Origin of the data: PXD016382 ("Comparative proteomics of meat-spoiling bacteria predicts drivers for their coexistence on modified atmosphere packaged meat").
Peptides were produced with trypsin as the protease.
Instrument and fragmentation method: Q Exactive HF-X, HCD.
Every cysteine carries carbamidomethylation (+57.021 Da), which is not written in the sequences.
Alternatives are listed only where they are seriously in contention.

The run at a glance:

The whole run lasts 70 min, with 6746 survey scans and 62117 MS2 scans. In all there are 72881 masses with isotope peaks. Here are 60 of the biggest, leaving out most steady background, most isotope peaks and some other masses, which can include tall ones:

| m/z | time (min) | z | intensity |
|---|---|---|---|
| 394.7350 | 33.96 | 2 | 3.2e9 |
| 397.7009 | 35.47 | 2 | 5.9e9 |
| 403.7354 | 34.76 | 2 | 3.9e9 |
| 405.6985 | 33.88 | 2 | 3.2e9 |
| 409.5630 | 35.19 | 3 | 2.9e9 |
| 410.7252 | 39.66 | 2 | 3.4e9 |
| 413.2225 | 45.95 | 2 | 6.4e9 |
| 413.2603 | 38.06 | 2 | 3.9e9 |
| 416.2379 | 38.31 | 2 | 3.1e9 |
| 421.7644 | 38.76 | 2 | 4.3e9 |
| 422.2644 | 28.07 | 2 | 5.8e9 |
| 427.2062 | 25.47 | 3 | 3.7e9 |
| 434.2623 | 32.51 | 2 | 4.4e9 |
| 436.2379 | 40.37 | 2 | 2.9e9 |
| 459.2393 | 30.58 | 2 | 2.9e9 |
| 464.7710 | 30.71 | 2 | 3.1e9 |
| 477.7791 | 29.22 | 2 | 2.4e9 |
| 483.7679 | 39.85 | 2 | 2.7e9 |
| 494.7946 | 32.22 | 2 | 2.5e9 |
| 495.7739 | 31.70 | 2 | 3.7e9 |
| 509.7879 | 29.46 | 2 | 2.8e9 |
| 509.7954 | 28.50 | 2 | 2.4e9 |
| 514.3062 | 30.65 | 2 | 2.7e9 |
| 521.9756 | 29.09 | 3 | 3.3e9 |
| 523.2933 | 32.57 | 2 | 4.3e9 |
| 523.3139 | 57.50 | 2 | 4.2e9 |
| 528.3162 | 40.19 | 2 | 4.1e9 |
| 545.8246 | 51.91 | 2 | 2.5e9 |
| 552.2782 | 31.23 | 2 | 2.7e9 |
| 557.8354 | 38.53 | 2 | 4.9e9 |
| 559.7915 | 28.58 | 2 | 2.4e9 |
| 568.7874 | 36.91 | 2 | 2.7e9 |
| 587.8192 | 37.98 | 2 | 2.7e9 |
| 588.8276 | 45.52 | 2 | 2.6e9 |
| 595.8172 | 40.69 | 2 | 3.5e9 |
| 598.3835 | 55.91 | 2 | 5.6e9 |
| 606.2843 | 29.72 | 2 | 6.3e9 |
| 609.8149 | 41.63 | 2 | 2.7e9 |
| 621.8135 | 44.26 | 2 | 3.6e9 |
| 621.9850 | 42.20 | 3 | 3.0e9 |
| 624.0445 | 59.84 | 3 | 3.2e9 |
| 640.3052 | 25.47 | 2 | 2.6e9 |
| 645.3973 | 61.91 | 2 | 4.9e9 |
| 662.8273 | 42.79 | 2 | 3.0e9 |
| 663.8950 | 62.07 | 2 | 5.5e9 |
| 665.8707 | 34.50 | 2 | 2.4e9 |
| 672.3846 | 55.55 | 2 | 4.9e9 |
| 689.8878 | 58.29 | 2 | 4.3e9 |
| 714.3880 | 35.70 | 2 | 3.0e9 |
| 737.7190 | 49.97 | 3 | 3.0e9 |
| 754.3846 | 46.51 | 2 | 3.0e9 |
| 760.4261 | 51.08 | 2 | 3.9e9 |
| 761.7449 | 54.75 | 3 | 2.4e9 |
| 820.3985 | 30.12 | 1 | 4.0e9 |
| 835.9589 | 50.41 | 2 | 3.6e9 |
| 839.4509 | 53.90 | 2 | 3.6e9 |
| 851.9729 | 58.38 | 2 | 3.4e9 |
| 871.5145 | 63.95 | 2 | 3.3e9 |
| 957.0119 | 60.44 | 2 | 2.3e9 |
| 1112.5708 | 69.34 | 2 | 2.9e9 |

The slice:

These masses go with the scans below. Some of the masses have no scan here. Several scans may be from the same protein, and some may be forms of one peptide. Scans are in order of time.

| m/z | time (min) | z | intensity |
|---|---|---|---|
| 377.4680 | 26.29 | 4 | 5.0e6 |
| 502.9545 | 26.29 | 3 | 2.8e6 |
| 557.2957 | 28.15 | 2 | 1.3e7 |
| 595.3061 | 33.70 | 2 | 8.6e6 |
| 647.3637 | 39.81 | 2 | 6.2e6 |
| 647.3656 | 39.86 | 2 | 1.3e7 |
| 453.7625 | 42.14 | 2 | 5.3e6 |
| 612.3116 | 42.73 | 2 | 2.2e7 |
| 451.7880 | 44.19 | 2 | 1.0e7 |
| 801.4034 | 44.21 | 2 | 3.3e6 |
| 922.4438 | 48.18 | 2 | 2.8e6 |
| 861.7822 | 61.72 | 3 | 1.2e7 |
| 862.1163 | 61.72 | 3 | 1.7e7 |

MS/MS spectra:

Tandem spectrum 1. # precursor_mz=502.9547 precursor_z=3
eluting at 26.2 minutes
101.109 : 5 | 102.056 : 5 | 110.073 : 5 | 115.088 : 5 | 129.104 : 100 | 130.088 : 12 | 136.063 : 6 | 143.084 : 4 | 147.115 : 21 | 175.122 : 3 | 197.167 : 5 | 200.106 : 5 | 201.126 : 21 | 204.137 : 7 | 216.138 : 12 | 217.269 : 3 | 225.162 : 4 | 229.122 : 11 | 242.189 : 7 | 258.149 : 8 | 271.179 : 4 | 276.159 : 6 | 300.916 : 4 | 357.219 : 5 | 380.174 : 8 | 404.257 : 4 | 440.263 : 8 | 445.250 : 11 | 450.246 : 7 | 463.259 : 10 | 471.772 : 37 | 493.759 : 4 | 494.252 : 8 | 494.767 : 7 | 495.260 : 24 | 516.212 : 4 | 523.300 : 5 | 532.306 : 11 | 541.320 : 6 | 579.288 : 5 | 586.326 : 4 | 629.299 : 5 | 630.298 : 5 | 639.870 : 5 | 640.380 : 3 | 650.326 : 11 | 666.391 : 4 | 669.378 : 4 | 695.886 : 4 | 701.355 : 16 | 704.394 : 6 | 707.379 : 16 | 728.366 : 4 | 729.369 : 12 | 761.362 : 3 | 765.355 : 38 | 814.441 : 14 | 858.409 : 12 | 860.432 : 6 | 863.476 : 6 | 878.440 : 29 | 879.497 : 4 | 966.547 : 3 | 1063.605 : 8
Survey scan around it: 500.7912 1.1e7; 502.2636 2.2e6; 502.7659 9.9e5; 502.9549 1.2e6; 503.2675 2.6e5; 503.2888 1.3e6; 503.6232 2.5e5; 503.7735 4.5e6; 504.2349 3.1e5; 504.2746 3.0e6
Assignments:
147.115 → y1
204.137 → y2
404.257 → y4
541.320 → y5
669.378 → y6
440.263 → y8^2+
966.547 → y9
1063.605 → y10
532.306 → y10^2+
639.870 → y12^2+
704.394 → y13^2+
229.122 → b2
129.104 → y1-18
130.088 → y1-17
695.886 → y13-17^2+
523.300 → b5-18
707.379 → b7-18
201.126 → a2
258.149 → internal TVG
101.109 → immonium K
102.056 → immonium E
110.073 → immonium H
Interpretation: VESKPSPLQHTVGK (prob. 99%)
Source protein: Magnesium-transporting ATPase (CKN69_02960, A0A7Z8CZQ0)
Likely co-fragmented peptide: KLDAEGM[Oxidation]VK (2+, m/z 503.77): b2 242.189, b3 357.219, y4 450.246, y5 579.288, y6 650.326, b7 761.362, y7 765.355, b8 860.432, y8 878.440

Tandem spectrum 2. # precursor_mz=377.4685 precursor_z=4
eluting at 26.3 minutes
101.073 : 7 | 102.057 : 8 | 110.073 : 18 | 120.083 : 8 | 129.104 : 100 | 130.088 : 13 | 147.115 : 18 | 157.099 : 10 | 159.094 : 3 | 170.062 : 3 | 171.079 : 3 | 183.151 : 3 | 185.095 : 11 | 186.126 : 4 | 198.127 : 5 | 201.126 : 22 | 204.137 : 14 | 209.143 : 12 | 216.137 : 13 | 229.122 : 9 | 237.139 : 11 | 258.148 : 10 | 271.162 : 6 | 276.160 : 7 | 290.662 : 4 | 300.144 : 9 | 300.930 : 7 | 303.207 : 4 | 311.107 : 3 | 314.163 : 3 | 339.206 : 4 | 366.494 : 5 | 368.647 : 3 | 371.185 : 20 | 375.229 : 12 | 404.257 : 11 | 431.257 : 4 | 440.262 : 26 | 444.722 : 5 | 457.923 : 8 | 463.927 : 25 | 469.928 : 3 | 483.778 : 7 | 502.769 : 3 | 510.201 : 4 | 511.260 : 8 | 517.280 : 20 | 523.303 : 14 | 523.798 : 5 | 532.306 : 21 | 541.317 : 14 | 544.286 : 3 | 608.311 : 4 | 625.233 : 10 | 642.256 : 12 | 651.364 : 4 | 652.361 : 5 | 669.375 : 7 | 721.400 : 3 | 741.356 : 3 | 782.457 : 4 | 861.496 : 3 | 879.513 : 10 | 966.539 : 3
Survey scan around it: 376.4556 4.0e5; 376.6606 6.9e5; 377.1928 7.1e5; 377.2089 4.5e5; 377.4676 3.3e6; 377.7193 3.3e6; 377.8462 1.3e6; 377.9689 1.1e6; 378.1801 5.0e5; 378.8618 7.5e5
Same neutral mass as scan 1, in a different charge state and at about the same time. The peaks in common include scan 1's b2, y1, y2, y4, y5, y6, y8^2+ and y10^2+.
Assignments:
147.115 → y1
204.137 → y2
303.207 → y3
404.257 → y4
541.317 → y5
271.162 → y5^2+
669.375 → y6
782.457 → y7
879.513 → y8
440.262 → y8^2+
483.778 → y9^2+
532.306 → y10^2+
469.928 → y13^3+
229.122 → b2
966.539 → b9
652.361 → b12^2+
129.104 → y1-18
130.088 → y1-17
186.126 → y2-18
523.303 → y5-18
651.364 → y6-18
431.257 → y8-18^2+
523.798 → y10-17^2+
201.126 → a2
258.148 → internal TVG
339.206 → internal PLQ
101.073 → immonium Q
102.057 → immonium E
110.073 → immonium H
Interpretation: VESKPSPLQHTVGK (prob. 99%)
Source protein: Magnesium-transporting ATPase (CKN69_02960, A0A7Z8CZQ0)

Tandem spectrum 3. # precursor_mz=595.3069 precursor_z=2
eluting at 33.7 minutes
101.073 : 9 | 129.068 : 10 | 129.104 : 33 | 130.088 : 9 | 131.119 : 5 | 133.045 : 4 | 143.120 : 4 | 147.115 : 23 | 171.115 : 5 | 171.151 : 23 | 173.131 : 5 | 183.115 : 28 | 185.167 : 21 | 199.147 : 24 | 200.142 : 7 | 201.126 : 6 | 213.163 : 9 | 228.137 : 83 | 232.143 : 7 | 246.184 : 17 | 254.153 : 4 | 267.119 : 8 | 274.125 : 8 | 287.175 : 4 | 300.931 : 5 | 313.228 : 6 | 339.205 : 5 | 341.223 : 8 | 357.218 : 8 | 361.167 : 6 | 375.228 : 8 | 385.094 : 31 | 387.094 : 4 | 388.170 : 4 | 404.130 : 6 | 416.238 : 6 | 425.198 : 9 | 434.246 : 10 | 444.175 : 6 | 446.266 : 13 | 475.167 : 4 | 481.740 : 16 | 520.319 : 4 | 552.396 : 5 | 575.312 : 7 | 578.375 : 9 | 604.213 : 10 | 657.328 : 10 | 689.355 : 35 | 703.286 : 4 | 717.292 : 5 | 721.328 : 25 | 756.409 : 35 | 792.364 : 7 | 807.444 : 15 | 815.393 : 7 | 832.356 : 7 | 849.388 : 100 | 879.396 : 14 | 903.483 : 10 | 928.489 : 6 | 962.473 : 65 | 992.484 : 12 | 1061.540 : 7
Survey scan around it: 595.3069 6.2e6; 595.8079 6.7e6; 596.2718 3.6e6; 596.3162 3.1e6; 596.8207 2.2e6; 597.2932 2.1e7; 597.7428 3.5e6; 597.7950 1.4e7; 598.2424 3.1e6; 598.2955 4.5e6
Assignments:
147.115 → y1
246.184 → y2
375.228 → y3
446.266 → y4
575.312 → y5
689.355 → y6
849.388 → y7
425.198 → y7^2+
962.473 → y8
481.740 → y8^2+
1061.540 → y9
129.068 → b2
228.137 → b3
341.223 → b4
129.104 → y1-18
130.088 → y1-17
357.218 → y3-18
832.356 → y7-17
101.073 → a2
200.142 → a3
313.228 → a4
143.120 → internal AV-28
171.115 → internal AV
185.167 → internal VL-28
213.163 → internal VL
274.125 → internal LC
388.170 → internal LCN
404.130 → internal CNE
444.175 → internal NEAE
475.167 → internal CNEA
133.045 → immonium C(cam)
Interpretation: GAVLCNEAEVK (prob. 99%)
Source protein: Magnesium-transporting ATPase (CKN69_02960, A0A7Z8CZQ0)
Likely co-fragmented peptide: VVISAPASGDM[Oxidation]K (2+, m/z 595.82): b2 199.147, y7 721.328, y8 792.364, y9 879.396, y10 992.484

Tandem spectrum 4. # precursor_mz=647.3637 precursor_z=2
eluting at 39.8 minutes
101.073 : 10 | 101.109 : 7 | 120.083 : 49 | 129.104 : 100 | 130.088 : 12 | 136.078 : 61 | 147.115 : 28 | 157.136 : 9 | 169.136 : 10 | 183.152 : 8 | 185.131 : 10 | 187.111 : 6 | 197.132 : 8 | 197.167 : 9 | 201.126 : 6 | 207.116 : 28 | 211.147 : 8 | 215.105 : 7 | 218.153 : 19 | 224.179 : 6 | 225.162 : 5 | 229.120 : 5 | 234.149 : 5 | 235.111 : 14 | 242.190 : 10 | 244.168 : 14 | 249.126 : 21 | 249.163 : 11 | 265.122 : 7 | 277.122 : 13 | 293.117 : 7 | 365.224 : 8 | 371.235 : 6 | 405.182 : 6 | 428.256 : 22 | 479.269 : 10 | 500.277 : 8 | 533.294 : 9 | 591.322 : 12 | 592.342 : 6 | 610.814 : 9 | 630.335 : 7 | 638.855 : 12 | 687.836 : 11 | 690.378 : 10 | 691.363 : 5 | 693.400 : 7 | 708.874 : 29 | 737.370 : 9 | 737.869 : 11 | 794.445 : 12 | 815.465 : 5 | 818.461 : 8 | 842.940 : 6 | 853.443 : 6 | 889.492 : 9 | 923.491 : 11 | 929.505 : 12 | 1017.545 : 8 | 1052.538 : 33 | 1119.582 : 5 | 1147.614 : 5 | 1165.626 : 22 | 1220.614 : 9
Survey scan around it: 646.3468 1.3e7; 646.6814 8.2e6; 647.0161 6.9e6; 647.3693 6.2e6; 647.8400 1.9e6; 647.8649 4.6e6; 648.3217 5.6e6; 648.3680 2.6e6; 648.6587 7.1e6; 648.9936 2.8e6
Assignments:
147.115 → y1
218.153 → y2
365.224 → y3
479.269 → y4
592.342 → y5
693.400 → y6
794.445 → y7
923.491 → y8
1052.538 → y9
1165.626 → y10
242.190 → b2
371.235 → b3
500.277 → b4
815.465 → b7
929.505 → b8
1147.614 → b10
129.104 → y1-18
130.088 → y1-17
201.126 → y2-17
224.179 → b2-18
225.162 → b2-17
101.109 → a1
638.855 → p-17^2+
120.083 → immonium F
Interpretation: KLEETTLNFAK (prob. 99%)
Source protein: Magnesium-transporting ATPase (CKN69_02960, A0A7Z8CZQ0)
Likely co-fragmented peptide: FEQANLYPSPK (2+, m/z 647.34): y2 244.168, b2 277.122, b3 405.182, y4 428.256, y5 591.322, y8 889.492, y9 1017.545

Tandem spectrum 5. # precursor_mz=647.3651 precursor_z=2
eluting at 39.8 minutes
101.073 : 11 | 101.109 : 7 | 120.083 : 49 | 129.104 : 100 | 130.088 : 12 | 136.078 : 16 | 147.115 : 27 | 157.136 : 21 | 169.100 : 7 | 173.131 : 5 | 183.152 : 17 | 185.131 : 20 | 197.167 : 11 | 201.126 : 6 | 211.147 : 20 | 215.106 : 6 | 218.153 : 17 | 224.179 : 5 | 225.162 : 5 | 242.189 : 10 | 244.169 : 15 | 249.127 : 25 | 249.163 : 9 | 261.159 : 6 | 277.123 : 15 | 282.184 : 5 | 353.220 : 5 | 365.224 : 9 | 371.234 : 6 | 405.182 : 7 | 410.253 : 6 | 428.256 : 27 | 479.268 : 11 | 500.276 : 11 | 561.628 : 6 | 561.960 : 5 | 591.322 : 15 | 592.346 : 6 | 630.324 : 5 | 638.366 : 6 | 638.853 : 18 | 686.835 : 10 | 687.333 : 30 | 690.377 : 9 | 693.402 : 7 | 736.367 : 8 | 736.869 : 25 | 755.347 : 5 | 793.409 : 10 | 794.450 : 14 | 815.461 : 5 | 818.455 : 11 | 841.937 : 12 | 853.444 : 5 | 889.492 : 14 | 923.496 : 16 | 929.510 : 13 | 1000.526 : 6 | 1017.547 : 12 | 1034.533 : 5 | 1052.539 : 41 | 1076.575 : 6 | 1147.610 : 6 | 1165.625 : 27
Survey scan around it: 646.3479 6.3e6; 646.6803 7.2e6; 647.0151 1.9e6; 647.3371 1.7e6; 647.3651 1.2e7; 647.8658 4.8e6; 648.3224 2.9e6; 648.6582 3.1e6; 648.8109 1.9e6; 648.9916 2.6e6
Same precursor as scan 4 and at about the same time. Shared peaks include that scan's y2, y3, y4, y6, y7, y8, y9 and y10.
Assignments:
147.115 → y1
218.153 → y2
365.224 → y3
479.268 → y4
693.402 → y6
794.450 → y7
923.496 → y8
1052.539 → y9
1165.625 → y10
242.189 → b2
371.234 → b3
500.276 → b4
815.461 → b7
929.510 → b8
1076.575 → b9
1147.610 → b10
129.104 → y1-18
130.088 → y1-17
201.126 → y2-17
1034.533 → y9-18
224.179 → b2-18
225.162 → b2-17
353.220 → b3-18
101.109 → a1
638.853 → p-17^2+
120.083 → immonium F
Interpretation: KLEETTLNFAK (prob. 99%)
Source protein: Magnesium-transporting ATPase (CKN69_02960, A0A7Z8CZQ0)
Likely co-fragmented peptide: FEQANLYPSPK (2+, m/z 647.34): y2 244.169, b2 277.123, b3 405.182, y4 428.256, y5 591.322, y7 818.455, y8 889.492, y9 1017.547

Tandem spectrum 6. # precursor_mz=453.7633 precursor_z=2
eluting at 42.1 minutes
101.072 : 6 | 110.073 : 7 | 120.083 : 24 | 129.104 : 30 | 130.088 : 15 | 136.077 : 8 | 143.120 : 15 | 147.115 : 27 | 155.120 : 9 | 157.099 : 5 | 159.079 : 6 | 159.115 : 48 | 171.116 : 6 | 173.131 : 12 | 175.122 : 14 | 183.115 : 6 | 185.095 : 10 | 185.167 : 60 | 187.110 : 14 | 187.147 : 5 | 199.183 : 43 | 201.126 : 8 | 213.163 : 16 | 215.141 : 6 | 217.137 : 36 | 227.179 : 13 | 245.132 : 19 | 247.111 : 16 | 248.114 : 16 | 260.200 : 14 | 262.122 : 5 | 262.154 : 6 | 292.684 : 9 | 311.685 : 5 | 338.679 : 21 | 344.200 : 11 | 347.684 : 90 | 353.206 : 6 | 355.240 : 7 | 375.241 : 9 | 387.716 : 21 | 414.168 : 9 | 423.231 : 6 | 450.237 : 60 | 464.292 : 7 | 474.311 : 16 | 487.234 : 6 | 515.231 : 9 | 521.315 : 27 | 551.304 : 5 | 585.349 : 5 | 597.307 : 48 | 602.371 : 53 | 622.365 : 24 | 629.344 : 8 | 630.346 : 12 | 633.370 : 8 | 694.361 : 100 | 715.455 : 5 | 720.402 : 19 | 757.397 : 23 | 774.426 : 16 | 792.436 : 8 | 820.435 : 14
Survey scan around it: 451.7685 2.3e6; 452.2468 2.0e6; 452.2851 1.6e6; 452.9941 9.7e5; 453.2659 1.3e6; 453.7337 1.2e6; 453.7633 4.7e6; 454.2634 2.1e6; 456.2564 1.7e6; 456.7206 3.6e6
Assignments:
175.122 → y1
262.154 → y2
450.237 → y4
597.307 → y5
694.361 → y6
347.684 → y6^2+
213.163 → b2
338.679 → y6-18^2+
185.167 → a2
120.083 → immonium F
Interpretation: VLPFTSSR (prob. 75%)
Source protein: Magnesium-transporting ATPase (CKN69_02960, A0A7Z8CZQ0), if the peptide is right

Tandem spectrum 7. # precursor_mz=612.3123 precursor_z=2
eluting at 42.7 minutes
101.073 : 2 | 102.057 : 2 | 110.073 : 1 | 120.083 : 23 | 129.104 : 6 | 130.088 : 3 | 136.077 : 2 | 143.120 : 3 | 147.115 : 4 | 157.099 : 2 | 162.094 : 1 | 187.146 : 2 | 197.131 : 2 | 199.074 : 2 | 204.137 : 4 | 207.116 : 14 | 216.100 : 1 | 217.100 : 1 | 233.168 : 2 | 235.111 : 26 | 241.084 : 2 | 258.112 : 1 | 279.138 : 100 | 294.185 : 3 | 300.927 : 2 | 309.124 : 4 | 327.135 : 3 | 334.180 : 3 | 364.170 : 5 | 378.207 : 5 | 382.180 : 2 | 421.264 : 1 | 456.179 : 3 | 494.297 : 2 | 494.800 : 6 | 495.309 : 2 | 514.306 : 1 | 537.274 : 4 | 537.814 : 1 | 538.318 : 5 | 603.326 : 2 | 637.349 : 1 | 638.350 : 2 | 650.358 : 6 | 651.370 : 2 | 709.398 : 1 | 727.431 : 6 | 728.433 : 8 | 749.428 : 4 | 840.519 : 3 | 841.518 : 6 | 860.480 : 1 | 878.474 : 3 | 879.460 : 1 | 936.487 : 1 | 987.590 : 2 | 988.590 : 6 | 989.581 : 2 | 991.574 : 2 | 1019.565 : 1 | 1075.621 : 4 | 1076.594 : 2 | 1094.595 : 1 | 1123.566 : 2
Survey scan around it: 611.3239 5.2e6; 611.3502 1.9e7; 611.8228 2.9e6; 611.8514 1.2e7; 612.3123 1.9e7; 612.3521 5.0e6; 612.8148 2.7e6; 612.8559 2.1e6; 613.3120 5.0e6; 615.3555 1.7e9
Assignments:
147.115 → y1
294.185 → y2
537.274 → y4
650.358 → y5
749.428 → y6
878.474 → y7
129.104 → y1-18
130.088 → y1-17
199.074 → b2-18
327.135 → b3-18
456.179 → b4-18
102.057 → a1
101.073 → immonium Q
120.083 → immonium F
Interpretation: ESQEVLNEFK as its M+1 isotope (prob. 98%)
Source protein: Magnesium-transporting ATPase (CKN69_02960, A0A7Z8CZQ0)

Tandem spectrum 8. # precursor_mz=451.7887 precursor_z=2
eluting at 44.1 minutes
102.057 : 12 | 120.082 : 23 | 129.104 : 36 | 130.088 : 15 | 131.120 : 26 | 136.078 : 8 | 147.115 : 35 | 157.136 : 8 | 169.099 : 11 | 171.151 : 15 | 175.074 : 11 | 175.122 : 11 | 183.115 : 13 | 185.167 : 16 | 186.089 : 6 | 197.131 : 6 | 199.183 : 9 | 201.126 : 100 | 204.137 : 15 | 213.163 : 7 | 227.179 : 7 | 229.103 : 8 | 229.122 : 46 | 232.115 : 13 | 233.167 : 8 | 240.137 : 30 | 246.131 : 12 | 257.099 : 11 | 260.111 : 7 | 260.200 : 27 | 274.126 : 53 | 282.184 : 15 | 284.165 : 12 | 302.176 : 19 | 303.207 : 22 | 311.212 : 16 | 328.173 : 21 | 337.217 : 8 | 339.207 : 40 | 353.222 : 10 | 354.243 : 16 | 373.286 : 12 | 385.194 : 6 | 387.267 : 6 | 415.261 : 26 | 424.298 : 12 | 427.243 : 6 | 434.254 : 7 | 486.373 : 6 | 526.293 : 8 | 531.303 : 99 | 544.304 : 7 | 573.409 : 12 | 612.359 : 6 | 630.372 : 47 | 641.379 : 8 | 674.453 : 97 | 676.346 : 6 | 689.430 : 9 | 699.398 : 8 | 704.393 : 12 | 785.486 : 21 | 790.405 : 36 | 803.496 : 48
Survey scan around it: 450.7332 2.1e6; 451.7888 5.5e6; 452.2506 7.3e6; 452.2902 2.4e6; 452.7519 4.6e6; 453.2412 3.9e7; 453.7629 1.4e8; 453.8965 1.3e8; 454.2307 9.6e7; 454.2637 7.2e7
Assignments:
147.115 → y1
260.200 → y2
373.286 → y3
486.373 → y4
573.409 → y5
674.453 → y6
803.496 → y7
229.122 → b2
129.104 → y1-18
130.088 → y1-17
785.486 → y7-18
201.126 → a2
302.176 → a3
415.261 → internal TSLL
102.057 → immonium E
Interpretation: VETSLLIK (prob. 99%)
Source protein: Magnesium-transporting ATPase (CKN69_02960, A0A7Z8CZQ0)
Likely co-fragmented peptide: ICVPMVGK (2+, m/z 452.25): y2 204.137, b2 274.126, y3 303.207, y5 531.303, y6 630.372, y7 790.405

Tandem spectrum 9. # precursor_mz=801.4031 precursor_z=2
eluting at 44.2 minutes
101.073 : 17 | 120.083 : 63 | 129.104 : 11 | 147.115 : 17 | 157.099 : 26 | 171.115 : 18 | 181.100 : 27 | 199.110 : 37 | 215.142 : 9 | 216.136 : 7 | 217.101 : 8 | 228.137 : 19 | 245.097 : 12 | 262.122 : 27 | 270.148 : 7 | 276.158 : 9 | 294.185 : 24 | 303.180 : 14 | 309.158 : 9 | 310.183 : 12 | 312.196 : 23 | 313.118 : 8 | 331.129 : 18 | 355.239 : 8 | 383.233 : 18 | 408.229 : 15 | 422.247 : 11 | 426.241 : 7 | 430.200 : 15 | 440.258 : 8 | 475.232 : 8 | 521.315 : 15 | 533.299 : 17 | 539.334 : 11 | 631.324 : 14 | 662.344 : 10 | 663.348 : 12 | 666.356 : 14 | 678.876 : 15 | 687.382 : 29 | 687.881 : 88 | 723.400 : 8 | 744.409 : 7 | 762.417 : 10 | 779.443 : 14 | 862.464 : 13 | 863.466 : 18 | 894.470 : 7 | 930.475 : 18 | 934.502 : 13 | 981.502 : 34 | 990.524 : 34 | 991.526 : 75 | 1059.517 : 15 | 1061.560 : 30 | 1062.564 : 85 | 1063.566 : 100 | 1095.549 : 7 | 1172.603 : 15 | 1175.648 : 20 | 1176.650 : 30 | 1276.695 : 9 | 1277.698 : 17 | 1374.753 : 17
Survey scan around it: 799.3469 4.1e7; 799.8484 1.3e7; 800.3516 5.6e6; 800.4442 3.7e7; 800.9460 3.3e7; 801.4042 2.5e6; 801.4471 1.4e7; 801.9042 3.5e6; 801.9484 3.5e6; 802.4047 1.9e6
Assignments:
303.180 → y2
475.232 → y4
631.324 → y6
744.409 → y7
930.475 → y9
1059.517 → y10
1172.603 → y11
331.129 → b3
430.200 → b4
313.118 → b3-18
101.073 → immonium Q
Interpretation: DSQVLEGEIGVGDQR (prob. 90%)
Source protein: Magnesium-transporting ATPase (CKN69_02960, A0A7Z8CZQ0)
Likely co-fragmented peptide: VGAPTIAGATVEGTVEK (2+, m/z 800.44): y1 147.115, b2 157.099, b3 228.137, y2 276.158, b5 426.241, y5 533.299, y6 662.344, y8 862.464, y10 990.524, y11 1061.560

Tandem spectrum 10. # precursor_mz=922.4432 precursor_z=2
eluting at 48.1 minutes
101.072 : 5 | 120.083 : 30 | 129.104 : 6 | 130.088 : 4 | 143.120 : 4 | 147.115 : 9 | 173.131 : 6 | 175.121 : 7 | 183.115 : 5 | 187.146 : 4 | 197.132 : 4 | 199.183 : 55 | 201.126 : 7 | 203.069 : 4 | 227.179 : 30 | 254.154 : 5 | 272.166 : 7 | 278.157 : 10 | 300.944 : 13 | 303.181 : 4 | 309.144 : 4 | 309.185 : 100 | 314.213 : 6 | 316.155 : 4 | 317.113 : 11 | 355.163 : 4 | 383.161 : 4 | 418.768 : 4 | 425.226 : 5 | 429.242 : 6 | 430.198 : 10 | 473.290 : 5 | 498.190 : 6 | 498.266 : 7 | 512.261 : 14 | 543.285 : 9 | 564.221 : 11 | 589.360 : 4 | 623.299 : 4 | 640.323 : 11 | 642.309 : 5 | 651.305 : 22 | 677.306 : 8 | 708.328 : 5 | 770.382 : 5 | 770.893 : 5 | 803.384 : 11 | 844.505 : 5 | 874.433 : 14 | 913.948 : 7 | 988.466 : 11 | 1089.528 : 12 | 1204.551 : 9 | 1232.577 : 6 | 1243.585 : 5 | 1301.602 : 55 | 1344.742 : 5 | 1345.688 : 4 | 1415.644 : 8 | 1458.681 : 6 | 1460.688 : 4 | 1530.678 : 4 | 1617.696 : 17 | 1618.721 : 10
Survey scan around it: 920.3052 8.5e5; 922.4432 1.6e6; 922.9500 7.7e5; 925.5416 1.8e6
Assignments:
147.115 → y1
278.157 → y2
425.226 → y3
512.261 → y4
640.323 → y5
803.384 → y6
874.433 → y7
988.466 → y8
1089.528 → y9
1301.602 → y11
651.305 → y11^2+
1415.644 → y12
708.328 → y12^2+
1530.678 → y13
1617.696 → y14
227.179 → b2
314.213 → b3
429.242 → b4
543.285 → b5
1204.551 → b11
129.104 → y1-18
130.088 → y1-17
623.299 → y5-17
199.183 → a2
173.131 → internal IS-28
183.115 → internal IS-18
201.126 → internal IS
203.069 → internal SD
316.155 → internal ISD
317.113 → internal SDN
430.198 → internal ISDN
101.072 → immonium Q
120.083 → immonium F
Interpretation: IISDNPDTNAYQSFMK (prob. 99%)
Source protein: Magnesium-transporting ATPase (CKN69_02960, A0A7Z8CZQ0)

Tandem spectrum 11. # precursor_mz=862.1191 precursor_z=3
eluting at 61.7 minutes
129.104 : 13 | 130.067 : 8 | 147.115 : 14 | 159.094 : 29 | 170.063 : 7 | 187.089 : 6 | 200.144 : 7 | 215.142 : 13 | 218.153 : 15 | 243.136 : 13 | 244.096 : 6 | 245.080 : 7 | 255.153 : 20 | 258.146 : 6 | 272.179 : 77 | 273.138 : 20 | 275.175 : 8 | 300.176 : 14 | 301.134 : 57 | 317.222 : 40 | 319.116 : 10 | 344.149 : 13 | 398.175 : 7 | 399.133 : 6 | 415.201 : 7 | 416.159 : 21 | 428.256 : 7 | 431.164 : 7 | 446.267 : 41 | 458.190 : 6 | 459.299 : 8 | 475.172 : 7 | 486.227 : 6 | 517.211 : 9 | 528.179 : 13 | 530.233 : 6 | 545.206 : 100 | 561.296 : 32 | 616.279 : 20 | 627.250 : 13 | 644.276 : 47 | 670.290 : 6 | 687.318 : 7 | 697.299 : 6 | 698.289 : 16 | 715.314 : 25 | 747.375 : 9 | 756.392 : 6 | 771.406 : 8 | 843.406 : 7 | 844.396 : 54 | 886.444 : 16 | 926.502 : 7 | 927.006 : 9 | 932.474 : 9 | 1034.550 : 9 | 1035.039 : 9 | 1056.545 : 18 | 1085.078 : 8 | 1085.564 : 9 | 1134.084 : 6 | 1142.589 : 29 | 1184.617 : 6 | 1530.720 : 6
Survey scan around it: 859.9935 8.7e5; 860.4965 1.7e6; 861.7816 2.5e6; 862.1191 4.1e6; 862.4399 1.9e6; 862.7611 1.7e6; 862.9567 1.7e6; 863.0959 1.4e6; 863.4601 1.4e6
Assignments:
147.115 → y1
275.175 → y2
459.299 → y4
932.474 → y9
756.392 → y14^2+
926.502 → y17^2+
1034.550 → y19^2+
1085.078 → y20^2+
1142.589 → y21^2+
300.176 → b2
415.201 → b3
129.104 → y1-18
258.146 → y2-17
747.375 → y14-18^2+
1134.084 → y21-17^2+
272.179 → a2
159.094 → immonium W
927.006 → y17^2+ M+1
Interpretation: WIDTSELQVIESHLTGEADAIQK as its M+1 isotope (prob. 90%)
Source protein: Magnesium-transporting ATPase (CKN69_02960, A0A7Z8CZQ0)

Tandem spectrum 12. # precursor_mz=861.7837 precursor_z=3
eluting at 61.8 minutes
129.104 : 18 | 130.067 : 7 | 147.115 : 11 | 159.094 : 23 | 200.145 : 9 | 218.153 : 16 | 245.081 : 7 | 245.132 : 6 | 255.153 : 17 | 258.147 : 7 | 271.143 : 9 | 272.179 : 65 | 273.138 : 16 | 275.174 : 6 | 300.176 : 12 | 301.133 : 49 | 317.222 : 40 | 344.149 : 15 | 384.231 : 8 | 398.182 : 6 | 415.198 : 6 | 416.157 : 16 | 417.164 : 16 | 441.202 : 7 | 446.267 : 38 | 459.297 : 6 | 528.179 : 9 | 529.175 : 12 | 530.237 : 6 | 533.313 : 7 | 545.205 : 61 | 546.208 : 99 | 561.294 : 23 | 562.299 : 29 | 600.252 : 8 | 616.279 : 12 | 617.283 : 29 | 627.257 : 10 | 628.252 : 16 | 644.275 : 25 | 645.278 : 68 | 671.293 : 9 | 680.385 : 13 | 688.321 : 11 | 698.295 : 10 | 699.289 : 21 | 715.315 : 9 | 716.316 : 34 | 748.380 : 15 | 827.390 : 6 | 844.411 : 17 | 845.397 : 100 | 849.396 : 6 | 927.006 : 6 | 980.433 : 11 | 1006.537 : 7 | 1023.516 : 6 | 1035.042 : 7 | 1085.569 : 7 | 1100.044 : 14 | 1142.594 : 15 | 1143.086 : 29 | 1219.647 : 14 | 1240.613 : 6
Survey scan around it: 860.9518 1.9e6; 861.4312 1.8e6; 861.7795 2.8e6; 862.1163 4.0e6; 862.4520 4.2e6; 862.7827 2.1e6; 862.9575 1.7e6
Assignments:
147.115 → y1
275.174 → y2
459.297 → y4
1142.594 → y21^2+
300.176 → b2
415.198 → b3
845.397 → b7
129.104 → y1-18
258.147 → y2-17
827.390 → b7-18
272.179 → a2
159.094 → immonium W
1143.086 → y21^2+ M+1
Interpretation: WIDTSELQVIESHLTGEADAIQK (prob. 90%)
Source protein: Magnesium-transporting ATPase (CKN69_02960, A0A7Z8CZQ0)

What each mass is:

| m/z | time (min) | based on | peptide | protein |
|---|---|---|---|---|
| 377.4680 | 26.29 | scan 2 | VESKPSPLQHTVGK | Magnesium-transporting ATPase (A0A7Z8CZQ0) |
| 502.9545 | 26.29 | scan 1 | VESKPSPLQHTVGK | Magnesium-transporting ATPase (A0A7Z8CZQ0) |
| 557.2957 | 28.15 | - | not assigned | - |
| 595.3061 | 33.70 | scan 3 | GAVLCNEAEVK | Magnesium-transporting ATPase (A0A7Z8CZQ0) |
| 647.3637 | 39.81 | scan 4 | KLEETTLNFAK | Magnesium-transporting ATPase (A0A7Z8CZQ0) |
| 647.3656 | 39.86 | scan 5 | KLEETTLNFAK | Magnesium-transporting ATPase (A0A7Z8CZQ0) |
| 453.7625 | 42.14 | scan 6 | VLPFTSSR (uncertain) | Magnesium-transporting ATPase (A0A7Z8CZQ0), if the peptide is right |
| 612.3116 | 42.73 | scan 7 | ESQEVLNEFK as its M+1 isotope | Magnesium-transporting ATPase (A0A7Z8CZQ0) |
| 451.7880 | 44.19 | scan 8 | VETSLLIK | Magnesium-transporting ATPase (A0A7Z8CZQ0) |
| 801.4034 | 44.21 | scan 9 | DSQVLEGEIGVGDQR | Magnesium-transporting ATPase (A0A7Z8CZQ0) |
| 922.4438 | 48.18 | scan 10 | IISDNPDTNAYQSFMK | Magnesium-transporting ATPase (A0A7Z8CZQ0) |
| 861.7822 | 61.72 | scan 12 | WIDTSELQVIESHLTGEADAIQK | Magnesium-transporting ATPase (A0A7Z8CZQ0) |
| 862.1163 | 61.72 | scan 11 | WIDTSELQVIESHLTGEADAIQK as its M+1 isotope | Magnesium-transporting ATPase (A0A7Z8CZQ0) |

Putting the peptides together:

- Scans 1, 2, 3, 4, 5, 7, 8, 9, 10, 11 and 12: 8 peptides of Magnesium-transporting ATPase (CKN69_02960, A0A7Z8CZQ0). These scans cover residues 7-16, 167-204, 241-254, 384-410 and 496-514 of its 921 residues. Scan 6 may belong here too.